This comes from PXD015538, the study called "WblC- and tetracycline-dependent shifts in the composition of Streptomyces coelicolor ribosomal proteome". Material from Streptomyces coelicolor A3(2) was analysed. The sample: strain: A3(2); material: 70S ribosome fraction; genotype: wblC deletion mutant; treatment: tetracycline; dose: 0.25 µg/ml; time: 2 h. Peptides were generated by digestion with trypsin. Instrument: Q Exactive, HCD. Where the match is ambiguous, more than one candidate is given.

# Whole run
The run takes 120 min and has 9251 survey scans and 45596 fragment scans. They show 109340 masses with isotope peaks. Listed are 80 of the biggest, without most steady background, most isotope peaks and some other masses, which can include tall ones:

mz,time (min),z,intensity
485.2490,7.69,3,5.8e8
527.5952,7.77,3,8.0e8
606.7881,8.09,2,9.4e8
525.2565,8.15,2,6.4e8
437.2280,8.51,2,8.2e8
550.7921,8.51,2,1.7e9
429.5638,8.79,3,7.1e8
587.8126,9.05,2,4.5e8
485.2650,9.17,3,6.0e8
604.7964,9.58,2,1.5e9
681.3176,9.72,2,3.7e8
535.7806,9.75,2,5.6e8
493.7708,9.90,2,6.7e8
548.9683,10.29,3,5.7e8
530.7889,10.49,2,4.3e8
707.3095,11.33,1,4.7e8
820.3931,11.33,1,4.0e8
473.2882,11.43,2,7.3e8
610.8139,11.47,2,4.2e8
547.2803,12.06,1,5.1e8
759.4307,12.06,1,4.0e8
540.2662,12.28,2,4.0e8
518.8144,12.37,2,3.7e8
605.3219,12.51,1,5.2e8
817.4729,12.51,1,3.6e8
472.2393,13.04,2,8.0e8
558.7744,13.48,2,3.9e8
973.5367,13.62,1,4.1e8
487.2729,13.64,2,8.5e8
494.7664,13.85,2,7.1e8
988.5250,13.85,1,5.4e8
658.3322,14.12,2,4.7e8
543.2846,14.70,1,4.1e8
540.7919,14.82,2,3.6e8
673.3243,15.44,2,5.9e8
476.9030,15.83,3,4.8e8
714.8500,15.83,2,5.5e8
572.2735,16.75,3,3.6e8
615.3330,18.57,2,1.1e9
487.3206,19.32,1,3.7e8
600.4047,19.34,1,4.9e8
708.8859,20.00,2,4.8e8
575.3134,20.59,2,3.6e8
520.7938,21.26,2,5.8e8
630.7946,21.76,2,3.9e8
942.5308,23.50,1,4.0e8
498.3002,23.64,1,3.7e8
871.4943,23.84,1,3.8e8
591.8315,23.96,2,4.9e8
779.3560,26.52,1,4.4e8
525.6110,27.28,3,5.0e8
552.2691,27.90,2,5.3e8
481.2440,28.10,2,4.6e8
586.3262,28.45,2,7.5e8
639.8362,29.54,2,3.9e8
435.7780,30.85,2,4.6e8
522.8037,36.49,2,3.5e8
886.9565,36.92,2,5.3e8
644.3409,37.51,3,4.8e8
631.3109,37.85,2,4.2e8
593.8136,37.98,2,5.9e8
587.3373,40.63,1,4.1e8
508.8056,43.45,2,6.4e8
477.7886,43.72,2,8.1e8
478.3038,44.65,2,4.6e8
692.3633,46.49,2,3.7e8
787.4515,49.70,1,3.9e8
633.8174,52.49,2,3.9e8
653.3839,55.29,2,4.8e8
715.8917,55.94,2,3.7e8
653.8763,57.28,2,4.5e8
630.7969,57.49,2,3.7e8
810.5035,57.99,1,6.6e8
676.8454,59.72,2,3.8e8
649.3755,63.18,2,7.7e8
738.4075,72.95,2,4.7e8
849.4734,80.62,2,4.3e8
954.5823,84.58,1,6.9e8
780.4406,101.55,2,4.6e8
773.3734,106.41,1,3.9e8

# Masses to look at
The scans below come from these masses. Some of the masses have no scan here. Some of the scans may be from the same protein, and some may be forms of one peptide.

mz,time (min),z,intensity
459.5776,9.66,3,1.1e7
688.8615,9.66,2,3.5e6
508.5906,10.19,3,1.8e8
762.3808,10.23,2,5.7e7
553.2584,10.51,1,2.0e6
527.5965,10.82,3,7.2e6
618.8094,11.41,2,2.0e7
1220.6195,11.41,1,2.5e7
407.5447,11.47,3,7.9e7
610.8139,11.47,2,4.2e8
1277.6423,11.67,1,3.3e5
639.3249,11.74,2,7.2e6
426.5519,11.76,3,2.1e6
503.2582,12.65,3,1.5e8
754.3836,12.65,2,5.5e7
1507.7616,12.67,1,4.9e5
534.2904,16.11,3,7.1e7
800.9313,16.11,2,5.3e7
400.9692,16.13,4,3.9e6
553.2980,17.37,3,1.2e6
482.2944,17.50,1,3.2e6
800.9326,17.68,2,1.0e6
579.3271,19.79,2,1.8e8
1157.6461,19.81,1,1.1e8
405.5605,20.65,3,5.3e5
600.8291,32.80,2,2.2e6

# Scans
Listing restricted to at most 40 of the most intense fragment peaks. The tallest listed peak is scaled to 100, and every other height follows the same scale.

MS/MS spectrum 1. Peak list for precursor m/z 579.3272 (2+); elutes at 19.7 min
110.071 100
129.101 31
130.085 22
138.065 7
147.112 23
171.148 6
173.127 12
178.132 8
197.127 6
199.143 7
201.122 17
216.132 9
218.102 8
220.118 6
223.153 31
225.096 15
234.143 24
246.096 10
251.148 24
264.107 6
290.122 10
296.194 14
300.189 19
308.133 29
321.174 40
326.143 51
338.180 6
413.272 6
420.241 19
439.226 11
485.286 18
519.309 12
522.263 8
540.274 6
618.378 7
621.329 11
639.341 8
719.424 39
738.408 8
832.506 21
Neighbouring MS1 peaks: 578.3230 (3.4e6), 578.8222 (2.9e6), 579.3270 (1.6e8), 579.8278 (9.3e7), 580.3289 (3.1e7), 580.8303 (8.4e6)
Hits:
- TSHITVVVSSK (confidence 99%)
Protein: Large ribosomal subunit protein uL22 (rplV, Q9L0D5)
Peak annotations: 110.071 imm. H; 129.101 y1-H2O; 130.085 y1-NH3; 147.112 y1; 171.148 internal-VV-CO; 173.127 internal-TV-CO; 199.143 internal-VV; 201.122 internal-TV; 216.132 y2-H2O; 223.153 internal-HI-CO; 225.096 internal-SH; 234.143 y2; 251.148 internal-HI; 300.189 internal-TVV; 308.133 b3-H2O; 321.174 y3; 326.143 b3; 338.180 internal-SHI; 413.272 internal-ITVV; 420.241 y4; 439.226 b4; 485.286 y9++; 519.309 y5; 522.263 b5-H2O; 540.274 b5; 618.378 y6; 621.329 b6-H2O; 639.341 b6; 719.424 y7; 738.408 b7; 832.506 y8

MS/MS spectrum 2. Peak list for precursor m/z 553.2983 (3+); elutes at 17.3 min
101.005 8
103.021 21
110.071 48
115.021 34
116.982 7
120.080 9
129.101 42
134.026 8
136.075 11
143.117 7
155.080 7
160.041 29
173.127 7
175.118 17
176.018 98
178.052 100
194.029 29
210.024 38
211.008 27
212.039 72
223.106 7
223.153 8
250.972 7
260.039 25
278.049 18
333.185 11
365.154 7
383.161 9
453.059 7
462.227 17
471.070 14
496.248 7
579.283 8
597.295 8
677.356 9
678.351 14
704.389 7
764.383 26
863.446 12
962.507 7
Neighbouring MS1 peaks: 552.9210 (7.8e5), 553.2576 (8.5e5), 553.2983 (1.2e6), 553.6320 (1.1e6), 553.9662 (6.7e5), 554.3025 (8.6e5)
Hits:
- [+57.0215]-TSHITVVVSSKEGTR (confidence 40%)
- TSH[+57.0215]ITVVVSSKEGTR (confidence 35%)
The site of the modification is ambiguous.
Protein: Large ribosomal subunit protein uL22 (rplV, Q9L0D5), if the peptide is right
Peak annotations (best match): 110.071 imm. H; 175.118 y1; 223.106 y4-NH3++; 333.185 y3; 365.154 b3-H2O; 383.161 b3; 462.227 y4; 496.248 b4; 579.283 b5-H2O; 597.295 b5; 677.356 y6; 678.351 b6-H2O; 764.383 y7; 863.446 y8

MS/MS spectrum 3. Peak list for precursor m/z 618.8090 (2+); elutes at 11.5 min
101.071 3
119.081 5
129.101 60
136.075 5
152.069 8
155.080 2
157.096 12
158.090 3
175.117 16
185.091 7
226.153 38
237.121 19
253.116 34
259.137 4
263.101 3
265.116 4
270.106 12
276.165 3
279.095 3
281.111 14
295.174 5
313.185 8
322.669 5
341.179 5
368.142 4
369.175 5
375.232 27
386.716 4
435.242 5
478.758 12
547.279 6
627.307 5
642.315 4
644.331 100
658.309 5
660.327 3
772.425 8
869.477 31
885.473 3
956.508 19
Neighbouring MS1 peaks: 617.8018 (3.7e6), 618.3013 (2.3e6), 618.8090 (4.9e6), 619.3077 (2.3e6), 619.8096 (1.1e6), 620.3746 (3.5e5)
Hits: unassigned

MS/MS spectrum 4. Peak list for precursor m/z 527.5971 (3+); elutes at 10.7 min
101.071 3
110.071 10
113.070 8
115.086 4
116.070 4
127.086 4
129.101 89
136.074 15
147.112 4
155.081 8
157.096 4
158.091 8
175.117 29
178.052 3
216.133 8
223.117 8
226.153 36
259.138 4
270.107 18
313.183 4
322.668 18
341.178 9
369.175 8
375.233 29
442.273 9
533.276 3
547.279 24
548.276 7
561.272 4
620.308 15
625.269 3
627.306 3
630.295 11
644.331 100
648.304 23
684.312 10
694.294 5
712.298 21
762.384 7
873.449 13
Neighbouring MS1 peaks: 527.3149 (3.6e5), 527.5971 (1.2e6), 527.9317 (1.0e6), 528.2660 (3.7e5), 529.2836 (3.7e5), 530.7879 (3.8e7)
Hits:
- [+57.0215]-M[+15.9949]RTYSPKPGDVTR (confidence 65%)
Protein: Large ribosomal subunit protein uL13 (rplM, Q53874), if the peptide is right
Peak annotations: 127.086 internal-PG-CO; 136.074 imm. Y; 155.081 internal-PG; 158.091 y1-NH3; 175.117 y1; 226.153 internal-PK; 259.138 y2-NH3; 270.107 internal-PGD; 313.183 internal-SPK; 322.668 y6++; 369.175 internal-PGDV; 375.233 y3; 547.279 y5; 561.272 b4-CH4SO; 625.269 b4; 627.306 y6-NH3; 644.331 y6; 648.304 b5-CH4SO; 684.312 a5; 694.294 b5-H2O; 712.298 b5; 873.449 b7-CH4SO

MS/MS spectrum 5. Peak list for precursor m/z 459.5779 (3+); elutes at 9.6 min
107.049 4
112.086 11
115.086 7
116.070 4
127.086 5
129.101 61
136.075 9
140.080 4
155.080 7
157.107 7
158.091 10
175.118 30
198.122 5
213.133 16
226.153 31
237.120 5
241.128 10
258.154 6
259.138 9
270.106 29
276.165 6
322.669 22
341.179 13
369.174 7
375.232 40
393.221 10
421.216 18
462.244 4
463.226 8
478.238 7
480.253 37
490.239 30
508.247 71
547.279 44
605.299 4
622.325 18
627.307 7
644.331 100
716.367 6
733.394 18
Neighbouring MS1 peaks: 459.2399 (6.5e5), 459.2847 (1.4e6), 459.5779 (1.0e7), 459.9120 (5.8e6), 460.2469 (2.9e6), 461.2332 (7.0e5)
Hits:
- RTYSPKPGDVTR (confidence 99%)
Protein: Large ribosomal subunit protein uL13 (rplM, Q53874)
Peak annotations: 112.086 imm. R-NH3; 127.086 internal-PG-CO; 136.075 imm. Y; 155.080 internal-PG; 157.107 y1-H2O; 158.091 y1-NH3; 175.118 y1; 226.153 internal-PK; 237.120 y4-NH3++; 241.128 b2-NH3; 258.154 b2; 259.138 y2-NH3; 270.106 internal-PGD; 276.165 y2; 322.669 y6++; 369.174 internal-PGDV; 375.232 y3; 393.221 a3; 421.216 b3; 480.253 a4; 490.239 b4-H2O; 508.247 b4; 547.279 y5; 605.299 b5; 627.307 y6-NH3; 644.331 y6; 716.367 b6-NH3; 733.394 b6

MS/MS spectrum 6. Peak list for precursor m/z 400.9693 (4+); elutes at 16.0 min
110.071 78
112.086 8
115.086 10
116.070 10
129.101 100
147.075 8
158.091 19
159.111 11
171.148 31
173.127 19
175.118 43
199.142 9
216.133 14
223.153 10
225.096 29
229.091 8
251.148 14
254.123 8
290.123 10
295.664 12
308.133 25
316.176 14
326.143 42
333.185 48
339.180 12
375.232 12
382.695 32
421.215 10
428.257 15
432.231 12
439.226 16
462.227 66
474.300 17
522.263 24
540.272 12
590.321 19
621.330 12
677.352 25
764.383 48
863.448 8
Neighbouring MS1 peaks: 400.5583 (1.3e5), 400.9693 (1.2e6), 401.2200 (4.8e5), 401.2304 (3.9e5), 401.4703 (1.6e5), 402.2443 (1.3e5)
Compared with scan 1, this peptide measures about 443.21 Da heavier. The peaks in common include scan 1's b3, b4 and b5. Moved by the same mass: that scan's y1 to 590.321 (y5 here), y2 to 677.352 (y6 here), y3 to 764.383 (y7 here), y4 to 863.448 (y8 here).
Hits:
- TSHITVVVSSKEGTR (confidence 99%)
Protein: Large ribosomal subunit protein uL22 (rplV, Q9L0D5)
Peak annotations: 110.071 imm. H; 112.086 imm. R-NH3; 158.091 y1-NH3; 171.148 internal-VV-CO; 175.118 y1; 199.142 internal-VV; 216.133 internal-SK; 223.153 internal-HI-CO; 225.096 internal-SH; 251.148 internal-HI; 295.664 y5++; 308.133 b3-H2O; 326.143 b3; 333.185 y3; 339.180 y6++; 382.695 y7++; 421.215 b4-H2O; 432.231 y8++; 439.226 b4; 462.227 y4; 522.263 b5-H2O; 540.272 b5; 590.321 y5; 621.330 b6-H2O; 677.352 y6; 764.383 y7; 863.448 y8

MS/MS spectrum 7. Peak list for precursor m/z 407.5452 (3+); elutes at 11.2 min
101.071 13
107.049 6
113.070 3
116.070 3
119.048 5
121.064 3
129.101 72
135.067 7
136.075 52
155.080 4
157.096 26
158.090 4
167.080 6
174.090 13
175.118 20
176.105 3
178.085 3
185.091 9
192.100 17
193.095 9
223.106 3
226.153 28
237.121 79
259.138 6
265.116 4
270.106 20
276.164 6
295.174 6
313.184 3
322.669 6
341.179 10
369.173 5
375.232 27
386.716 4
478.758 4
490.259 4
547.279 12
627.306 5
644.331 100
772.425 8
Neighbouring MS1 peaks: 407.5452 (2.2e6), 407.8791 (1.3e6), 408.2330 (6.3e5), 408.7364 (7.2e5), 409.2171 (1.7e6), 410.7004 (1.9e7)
Compared with scan 5, this peptide measures about 156.10 Da lighter. Recurring here: that scan's y1, y2, y3, y5, y6 and y6++. Moved by the same mass: scan 5's b3 to 265.116 (b2 here).
Hits:
- TYSPKPGDVTR (confidence 99%)
Protein: Large ribosomal subunit protein uL13 (rplM, Q53874)
Peak annotations: 136.075 imm. Y; 155.080 internal-PG; 157.096 internal-SP-CO; 158.090 y1-NH3; 167.080 internal-SP-H2O; 175.118 y1; 185.091 internal-SP; 226.153 internal-PK; 237.121 a2; 259.138 y2-NH3; 265.116 b2; 270.106 internal-PGD; 276.164 y2; 295.174 internal-SPK-H2O; 313.184 internal-SPK; 322.669 y6++; 369.173 internal-PGDV; 375.232 y3; 386.716 y7++; 478.758 y9++; 490.259 y4; 547.279 y5; 627.306 y6-NH3; 644.331 y6; 772.425 y7

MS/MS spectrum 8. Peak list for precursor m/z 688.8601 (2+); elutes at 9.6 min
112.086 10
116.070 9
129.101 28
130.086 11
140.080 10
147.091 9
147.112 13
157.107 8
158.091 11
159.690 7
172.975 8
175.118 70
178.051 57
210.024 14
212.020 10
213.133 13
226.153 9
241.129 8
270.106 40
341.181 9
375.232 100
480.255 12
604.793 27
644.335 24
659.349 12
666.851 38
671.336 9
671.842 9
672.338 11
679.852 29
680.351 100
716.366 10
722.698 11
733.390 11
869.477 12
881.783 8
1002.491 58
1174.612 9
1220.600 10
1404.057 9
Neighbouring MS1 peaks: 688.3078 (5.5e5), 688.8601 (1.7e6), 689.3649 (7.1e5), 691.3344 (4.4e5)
Same neutral mass as scan 5, at another charge and at about the same time. The peaks in common include that scan's b6, y1, y3 and y6.
Hits:
- RTYSPKPGDVTR (confidence 90%)
Protein: Large ribosomal subunit protein uL13 (rplM, Q53874)
Peak annotations: 112.086 imm. R-NH3; 157.107 y1-H2O; 158.091 y1-NH3; 175.118 y1; 226.153 internal-PK; 241.129 b2-NH3; 270.106 internal-PGD; 375.232 y3; 644.335 y6; 679.852 prec-H2O++; 680.351 prec-NH3++; 716.366 b6-NH3; 733.390 b6; 869.477 y8; 1002.491 b9

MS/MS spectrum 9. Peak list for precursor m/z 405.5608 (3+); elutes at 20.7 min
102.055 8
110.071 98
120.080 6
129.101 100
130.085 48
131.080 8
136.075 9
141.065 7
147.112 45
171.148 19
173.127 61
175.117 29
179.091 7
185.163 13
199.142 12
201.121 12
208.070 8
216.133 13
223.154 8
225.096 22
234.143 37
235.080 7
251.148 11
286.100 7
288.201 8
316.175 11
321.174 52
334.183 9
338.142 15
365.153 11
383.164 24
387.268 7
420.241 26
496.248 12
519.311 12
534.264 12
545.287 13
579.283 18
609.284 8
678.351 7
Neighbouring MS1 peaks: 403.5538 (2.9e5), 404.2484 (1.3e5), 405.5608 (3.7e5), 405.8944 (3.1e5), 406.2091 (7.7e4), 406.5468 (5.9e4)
Compared with scan 1, the neutral mass is about 57.02 Da heavier. Shared peaks include that scan's y1, y2, y3, y4 and y5. Moved by the same mass: that scan's b3 to 383.164, b4 to 496.248.
Hits:
- [+57.0215]-TSHITVVVSSK (confidence 55%)
- TSH[+57.0215]ITVVVSSK (confidence 20%)
The site of the modification is ambiguous.
Protein: Large ribosomal subunit protein uL22 (rplV, Q9L0D5), if the peptide is right
Peak annotations (best match): 110.071 imm. H; 129.101 y1-H2O; 130.085 y1-NH3; 131.080 a1; 147.112 y1; 171.148 internal-VV-CO; 173.127 internal-TV-CO; 199.142 internal-VV; 201.121 internal-TV; 216.133 y2-H2O; 223.154 internal-HI-CO; 225.096 internal-SH; 234.143 y2; 251.148 internal-HI; 321.174 y3; 365.153 b3-H2O; 383.164 b3; 420.241 y4; 496.248 b4; 519.311 y5; 579.283 b5-H2O; 678.351 b6-H2O

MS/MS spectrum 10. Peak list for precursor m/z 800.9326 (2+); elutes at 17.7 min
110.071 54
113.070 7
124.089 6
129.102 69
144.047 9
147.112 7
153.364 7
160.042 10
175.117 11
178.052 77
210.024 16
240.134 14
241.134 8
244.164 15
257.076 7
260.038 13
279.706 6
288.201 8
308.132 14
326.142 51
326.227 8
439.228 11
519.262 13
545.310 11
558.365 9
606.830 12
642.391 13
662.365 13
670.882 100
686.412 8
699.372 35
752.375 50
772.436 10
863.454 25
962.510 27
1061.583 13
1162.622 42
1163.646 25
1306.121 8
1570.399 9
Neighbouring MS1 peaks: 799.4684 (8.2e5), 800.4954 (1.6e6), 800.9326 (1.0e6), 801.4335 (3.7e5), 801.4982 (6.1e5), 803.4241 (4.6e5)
The same neutral mass as scan 6, in a different charge state, but 2 min later. Recurring here: scan 6's b3, b4, y1 and y8.
Hits:
- TSHITVVVSSKEGTR (confidence 90%)
Protein: Large ribosomal subunit protein uL22 (rplV, Q9L0D5)
Peak annotations: 110.071 imm. H; 175.117 y1; 308.132 b3-H2O; 326.142 b3; 439.228 b4; 863.454 y8; 962.510 y9; 1061.583 y10; 1162.622 y11

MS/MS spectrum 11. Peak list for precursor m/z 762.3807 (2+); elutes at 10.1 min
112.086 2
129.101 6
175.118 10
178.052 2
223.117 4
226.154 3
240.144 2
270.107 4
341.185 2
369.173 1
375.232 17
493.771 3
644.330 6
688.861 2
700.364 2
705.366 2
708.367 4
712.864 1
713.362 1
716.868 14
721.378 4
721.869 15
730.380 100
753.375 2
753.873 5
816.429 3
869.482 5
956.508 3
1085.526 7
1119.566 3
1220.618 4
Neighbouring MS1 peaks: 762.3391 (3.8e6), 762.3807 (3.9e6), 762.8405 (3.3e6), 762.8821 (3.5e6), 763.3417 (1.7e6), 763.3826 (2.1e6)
Relative to scan 5, this peptide measures about 147.03 Da heavier. Shared peaks include that scan's y1, y3 and y6.
Hits:
- M[+15.9949]RTYSPKPGDVTR (confidence 99%)
Protein: Large ribosomal subunit protein uL13 (rplM, Q53874)
Peak annotations: 112.086 imm. R-NH3; 175.118 y1; 240.144 b2-CH4SO; 270.107 internal-PGD; 369.173 internal-PGDV; 375.232 y3; 644.330 y6; 688.861 y12++; 730.380 prec-CH4SO++; 753.375 prec-H2O++; 753.873 prec-NH3++; 816.429 b7-CH4SO; 869.482 y8; 956.508 y9; 1085.526 b10-CH4SO; 1119.566 y10; 1220.618 y11

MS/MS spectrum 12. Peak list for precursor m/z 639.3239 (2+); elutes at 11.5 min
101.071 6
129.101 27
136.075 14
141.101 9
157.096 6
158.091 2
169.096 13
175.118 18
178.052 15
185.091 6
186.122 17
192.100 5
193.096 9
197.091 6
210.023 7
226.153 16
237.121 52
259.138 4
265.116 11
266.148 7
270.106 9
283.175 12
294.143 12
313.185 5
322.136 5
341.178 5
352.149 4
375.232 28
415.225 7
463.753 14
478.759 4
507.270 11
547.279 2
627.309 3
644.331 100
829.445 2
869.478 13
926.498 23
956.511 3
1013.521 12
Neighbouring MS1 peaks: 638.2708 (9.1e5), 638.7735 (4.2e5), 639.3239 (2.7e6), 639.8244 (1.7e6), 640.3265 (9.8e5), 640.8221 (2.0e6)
Relative to scan 7, the neutral mass is about 57.02 Da heavier. Recurring here: scan 7's b2, y1, y3, y5 and y6. Moved by the same mass, divided by the ion's charge: scan 7's y7 to 829.445, y7++ to 415.225, y9++ to 507.270.
Hits:
- TYSPK[+57.0215]PGDVTR (confidence 90%)
Protein: Large ribosomal subunit protein uL13 (rplM, Q53874)
Peak annotations: 136.075 imm. Y; 157.096 internal-SP-CO; 158.091 y1-NH3; 175.118 y1; 185.091 internal-SP; 237.121 a2; 259.138 y2-NH3; 265.116 b2; 270.106 internal-PGD; 283.175 internal-PK[+57.0215]; 352.149 b3; 375.232 y3; 415.225 y7++; 463.753 y8++; 507.270 y9++; 547.279 y5; 627.309 y6-NH3; 644.331 y6; 829.445 y7; 926.498 y8; 1013.521 y9

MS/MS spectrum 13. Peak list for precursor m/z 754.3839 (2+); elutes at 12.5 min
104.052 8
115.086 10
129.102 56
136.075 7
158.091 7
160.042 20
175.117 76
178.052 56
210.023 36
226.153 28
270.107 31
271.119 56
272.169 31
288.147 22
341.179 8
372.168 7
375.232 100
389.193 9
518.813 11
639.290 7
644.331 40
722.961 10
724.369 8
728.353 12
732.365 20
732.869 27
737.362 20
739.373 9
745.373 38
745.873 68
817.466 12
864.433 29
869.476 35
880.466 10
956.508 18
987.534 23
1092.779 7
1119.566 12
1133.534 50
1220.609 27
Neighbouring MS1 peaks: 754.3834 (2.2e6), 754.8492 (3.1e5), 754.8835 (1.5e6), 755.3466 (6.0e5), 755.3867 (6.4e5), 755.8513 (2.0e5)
Relative to scan 11, this peptide measures about 15.99 Da lighter. Recurring here: that scan's y1, y3, y6, y8, y9, y10 and y11.
Hits:
- MRTYSPKPGDVTR (confidence 99%)
Protein: Large ribosomal subunit protein uL13 (rplM, Q53874)
Peak annotations: 104.052 imm. M; 136.075 imm. Y; 158.091 y1-NH3; 175.117 y1; 226.153 internal-PK; 270.107 internal-PGD; 271.119 b2-NH3; 288.147 b2; 372.168 b3-NH3; 375.232 y3; 389.193 b3; 639.290 b5; 644.331 y6; 745.373 prec-H2O++; 745.873 prec-NH3++; 864.433 b7; 869.476 y8; 956.508 y9; 1119.566 y10; 1133.534 b10; 1220.609 y11

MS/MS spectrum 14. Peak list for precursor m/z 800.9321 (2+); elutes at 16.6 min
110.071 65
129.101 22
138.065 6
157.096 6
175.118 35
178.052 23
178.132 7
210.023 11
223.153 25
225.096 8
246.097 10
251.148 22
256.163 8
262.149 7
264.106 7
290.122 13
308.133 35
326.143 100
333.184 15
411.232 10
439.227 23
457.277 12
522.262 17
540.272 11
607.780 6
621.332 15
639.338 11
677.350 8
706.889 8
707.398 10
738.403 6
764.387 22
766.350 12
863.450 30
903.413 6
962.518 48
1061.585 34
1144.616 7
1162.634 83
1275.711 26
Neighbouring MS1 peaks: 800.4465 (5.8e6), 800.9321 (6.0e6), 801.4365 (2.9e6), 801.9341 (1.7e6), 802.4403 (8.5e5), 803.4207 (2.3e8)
Same precursor as scan 10. The peaks in common include scan 10's b3, b4, y1, y8, y9, y10 and y11.
Hits:
- TSHITVVVSSKEGTR (confidence 99%)
Protein: Large ribosomal subunit protein uL22 (rplV, Q9L0D5)
Peak annotations: 110.071 imm. H; 175.118 y1; 223.153 internal-HI-CO; 225.096 internal-SH; 251.148 internal-HI; 308.133 b3-H2O; 326.143 b3; 333.184 y3; 411.232 a4; 439.227 b4; 522.262 b5-H2O; 540.272 b5; 621.332 b6-H2O; 639.338 b6; 677.350 y6; 706.889 y13++; 738.403 b7; 764.387 y7; 863.450 y8; 962.518 y9; 1061.585 y10; 1144.616 y11-H2O; 1162.634 y11; 1275.711 y12

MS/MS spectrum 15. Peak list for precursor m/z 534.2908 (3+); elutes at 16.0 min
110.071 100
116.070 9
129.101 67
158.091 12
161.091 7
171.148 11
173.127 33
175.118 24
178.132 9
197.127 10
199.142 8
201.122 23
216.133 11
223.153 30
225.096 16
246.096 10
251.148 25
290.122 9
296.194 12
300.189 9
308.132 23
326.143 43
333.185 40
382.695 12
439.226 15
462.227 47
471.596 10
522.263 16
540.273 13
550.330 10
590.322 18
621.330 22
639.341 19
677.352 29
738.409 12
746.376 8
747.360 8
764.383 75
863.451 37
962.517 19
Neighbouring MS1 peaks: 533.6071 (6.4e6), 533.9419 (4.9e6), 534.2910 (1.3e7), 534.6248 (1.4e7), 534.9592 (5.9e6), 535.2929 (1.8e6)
Same neutral mass as scan 10, at another charge, but 2 min earlier. The peaks in common include scan 10's b3, b4, y1, y8 and y9.
Hits:
- TSHITVVVSSKEGTR (confidence 99%)
Protein: Large ribosomal subunit protein uL22 (rplV, Q9L0D5)
Peak annotations: 110.071 imm. H; 158.091 y1-NH3; 161.091 a2; 171.148 internal-VV-CO; 173.127 internal-TV-CO; 175.118 y1; 199.142 internal-VV; 201.122 internal-TV; 216.133 internal-SK; 223.153 internal-HI-CO; 225.096 internal-SH; 251.148 internal-HI; 300.189 internal-TVV; 308.132 b3-H2O; 326.143 b3; 333.185 y3; 382.695 y7++; 439.226 b4; 462.227 y4; 471.596 y13+++; 522.263 b5-H2O; 540.273 b5; 590.322 y5; 621.330 b6-H2O; 639.341 b6; 677.352 y6; 738.409 b7; 746.376 y7-H2O; 747.360 y7-NH3; 764.383 y7; 863.451 y8; 962.517 y9

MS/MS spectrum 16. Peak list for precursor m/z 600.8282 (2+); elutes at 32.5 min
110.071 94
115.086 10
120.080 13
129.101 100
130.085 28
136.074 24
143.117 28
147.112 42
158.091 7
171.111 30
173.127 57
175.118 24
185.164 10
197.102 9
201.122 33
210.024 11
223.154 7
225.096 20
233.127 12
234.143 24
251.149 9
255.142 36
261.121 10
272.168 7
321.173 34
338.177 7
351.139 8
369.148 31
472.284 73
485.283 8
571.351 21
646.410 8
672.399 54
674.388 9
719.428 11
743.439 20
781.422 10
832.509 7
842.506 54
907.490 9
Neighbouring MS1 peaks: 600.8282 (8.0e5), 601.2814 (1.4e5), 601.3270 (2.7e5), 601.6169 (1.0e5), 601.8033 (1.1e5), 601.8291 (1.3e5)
Relative to scan 1, the neutral mass is about 43.00 Da heavier. Shared peaks include that scan's y1, y2, y3, y7, y8 and y9++. Moved by the same mass: that scan's b3 to 369.148, b7 to 781.422.
Hits:
- [+43.0058]-TSHITVVVSSK (confidence 75%)
Protein: Large ribosomal subunit protein uL22 (rplV, Q9L0D5), if the peptide is right
Peak annotations: 110.071 imm. H; 129.101 y1-H2O; 130.085 y1-NH3; 147.112 y1; 234.143 y2; 251.149 y5-H2O++; 321.173 y3; 338.177 internal-SHI; 351.139 b3-H2O; 369.148 b3; 485.283 y9++; 719.428 y7; 781.422 b7; 832.509 y8

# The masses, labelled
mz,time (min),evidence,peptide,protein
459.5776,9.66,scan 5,RTYSPKPGDVTR,rplM
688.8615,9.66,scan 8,RTYSPKPGDVTR,rplM
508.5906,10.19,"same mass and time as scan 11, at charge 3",M[+15.9949]RTYSPKPGDVTR,rplM
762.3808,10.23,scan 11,M[+15.9949]RTYSPKPGDVTR,rplM
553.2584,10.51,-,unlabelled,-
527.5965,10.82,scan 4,[+57.0215]-M[+15.9949]RTYSPKPGDVTR (uncertain),"rplM, if the peptide is right"
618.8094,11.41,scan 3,unlabelled,-
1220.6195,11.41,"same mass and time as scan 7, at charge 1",TYSPKPGDVTR,rplM
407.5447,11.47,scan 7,TYSPKPGDVTR,rplM
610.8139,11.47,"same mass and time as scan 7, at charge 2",TYSPKPGDVTR,rplM
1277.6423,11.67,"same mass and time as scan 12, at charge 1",TYSPK[+57.0215]PGDVTR,rplM
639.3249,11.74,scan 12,TYSPK[+57.0215]PGDVTR,rplM
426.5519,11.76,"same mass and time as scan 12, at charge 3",TYSPK[+57.0215]PGDVTR,rplM
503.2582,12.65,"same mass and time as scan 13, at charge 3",MRTYSPKPGDVTR,rplM
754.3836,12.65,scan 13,MRTYSPKPGDVTR,rplM
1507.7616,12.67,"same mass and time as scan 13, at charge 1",MRTYSPKPGDVTR,rplM
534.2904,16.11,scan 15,TSHITVVVSSKEGTR,rplV
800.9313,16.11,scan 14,TSHITVVVSSKEGTR,rplV
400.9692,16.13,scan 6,TSHITVVVSSKEGTR,rplV
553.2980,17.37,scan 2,[+57.0215]-TSHITVVVSSKEGTR (only a guess),"rplV, if the peptide is right"
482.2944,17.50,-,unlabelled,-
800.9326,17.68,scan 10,TSHITVVVSSKEGTR,rplV
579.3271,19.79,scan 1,TSHITVVVSSK,rplV
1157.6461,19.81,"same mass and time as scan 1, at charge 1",TSHITVVVSSK,rplV
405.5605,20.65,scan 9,[+57.0215]-TSHITVVVSSK (uncertain),"rplV, if the peptide is right"
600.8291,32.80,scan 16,[+43.0058]-TSHITVVVSSK (uncertain),"rplV, if the peptide is right"

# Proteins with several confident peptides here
- Scans 1, 6, 10, 14 and 15: 2 peptides of Large ribosomal subunit protein uL22 (rplV, Q9L0D5). These scans cover residues 101-115 of its 115 residues. Scans 2, 9 and 16 may belong here too.
- Scans 5, 7, 8, 11, 12 and 13: 3 peptides of Large ribosomal subunit protein uL13 (rplM, Q53874). These scans cover residues 1-13 of its 147 residues. Scan 4 may belong here too.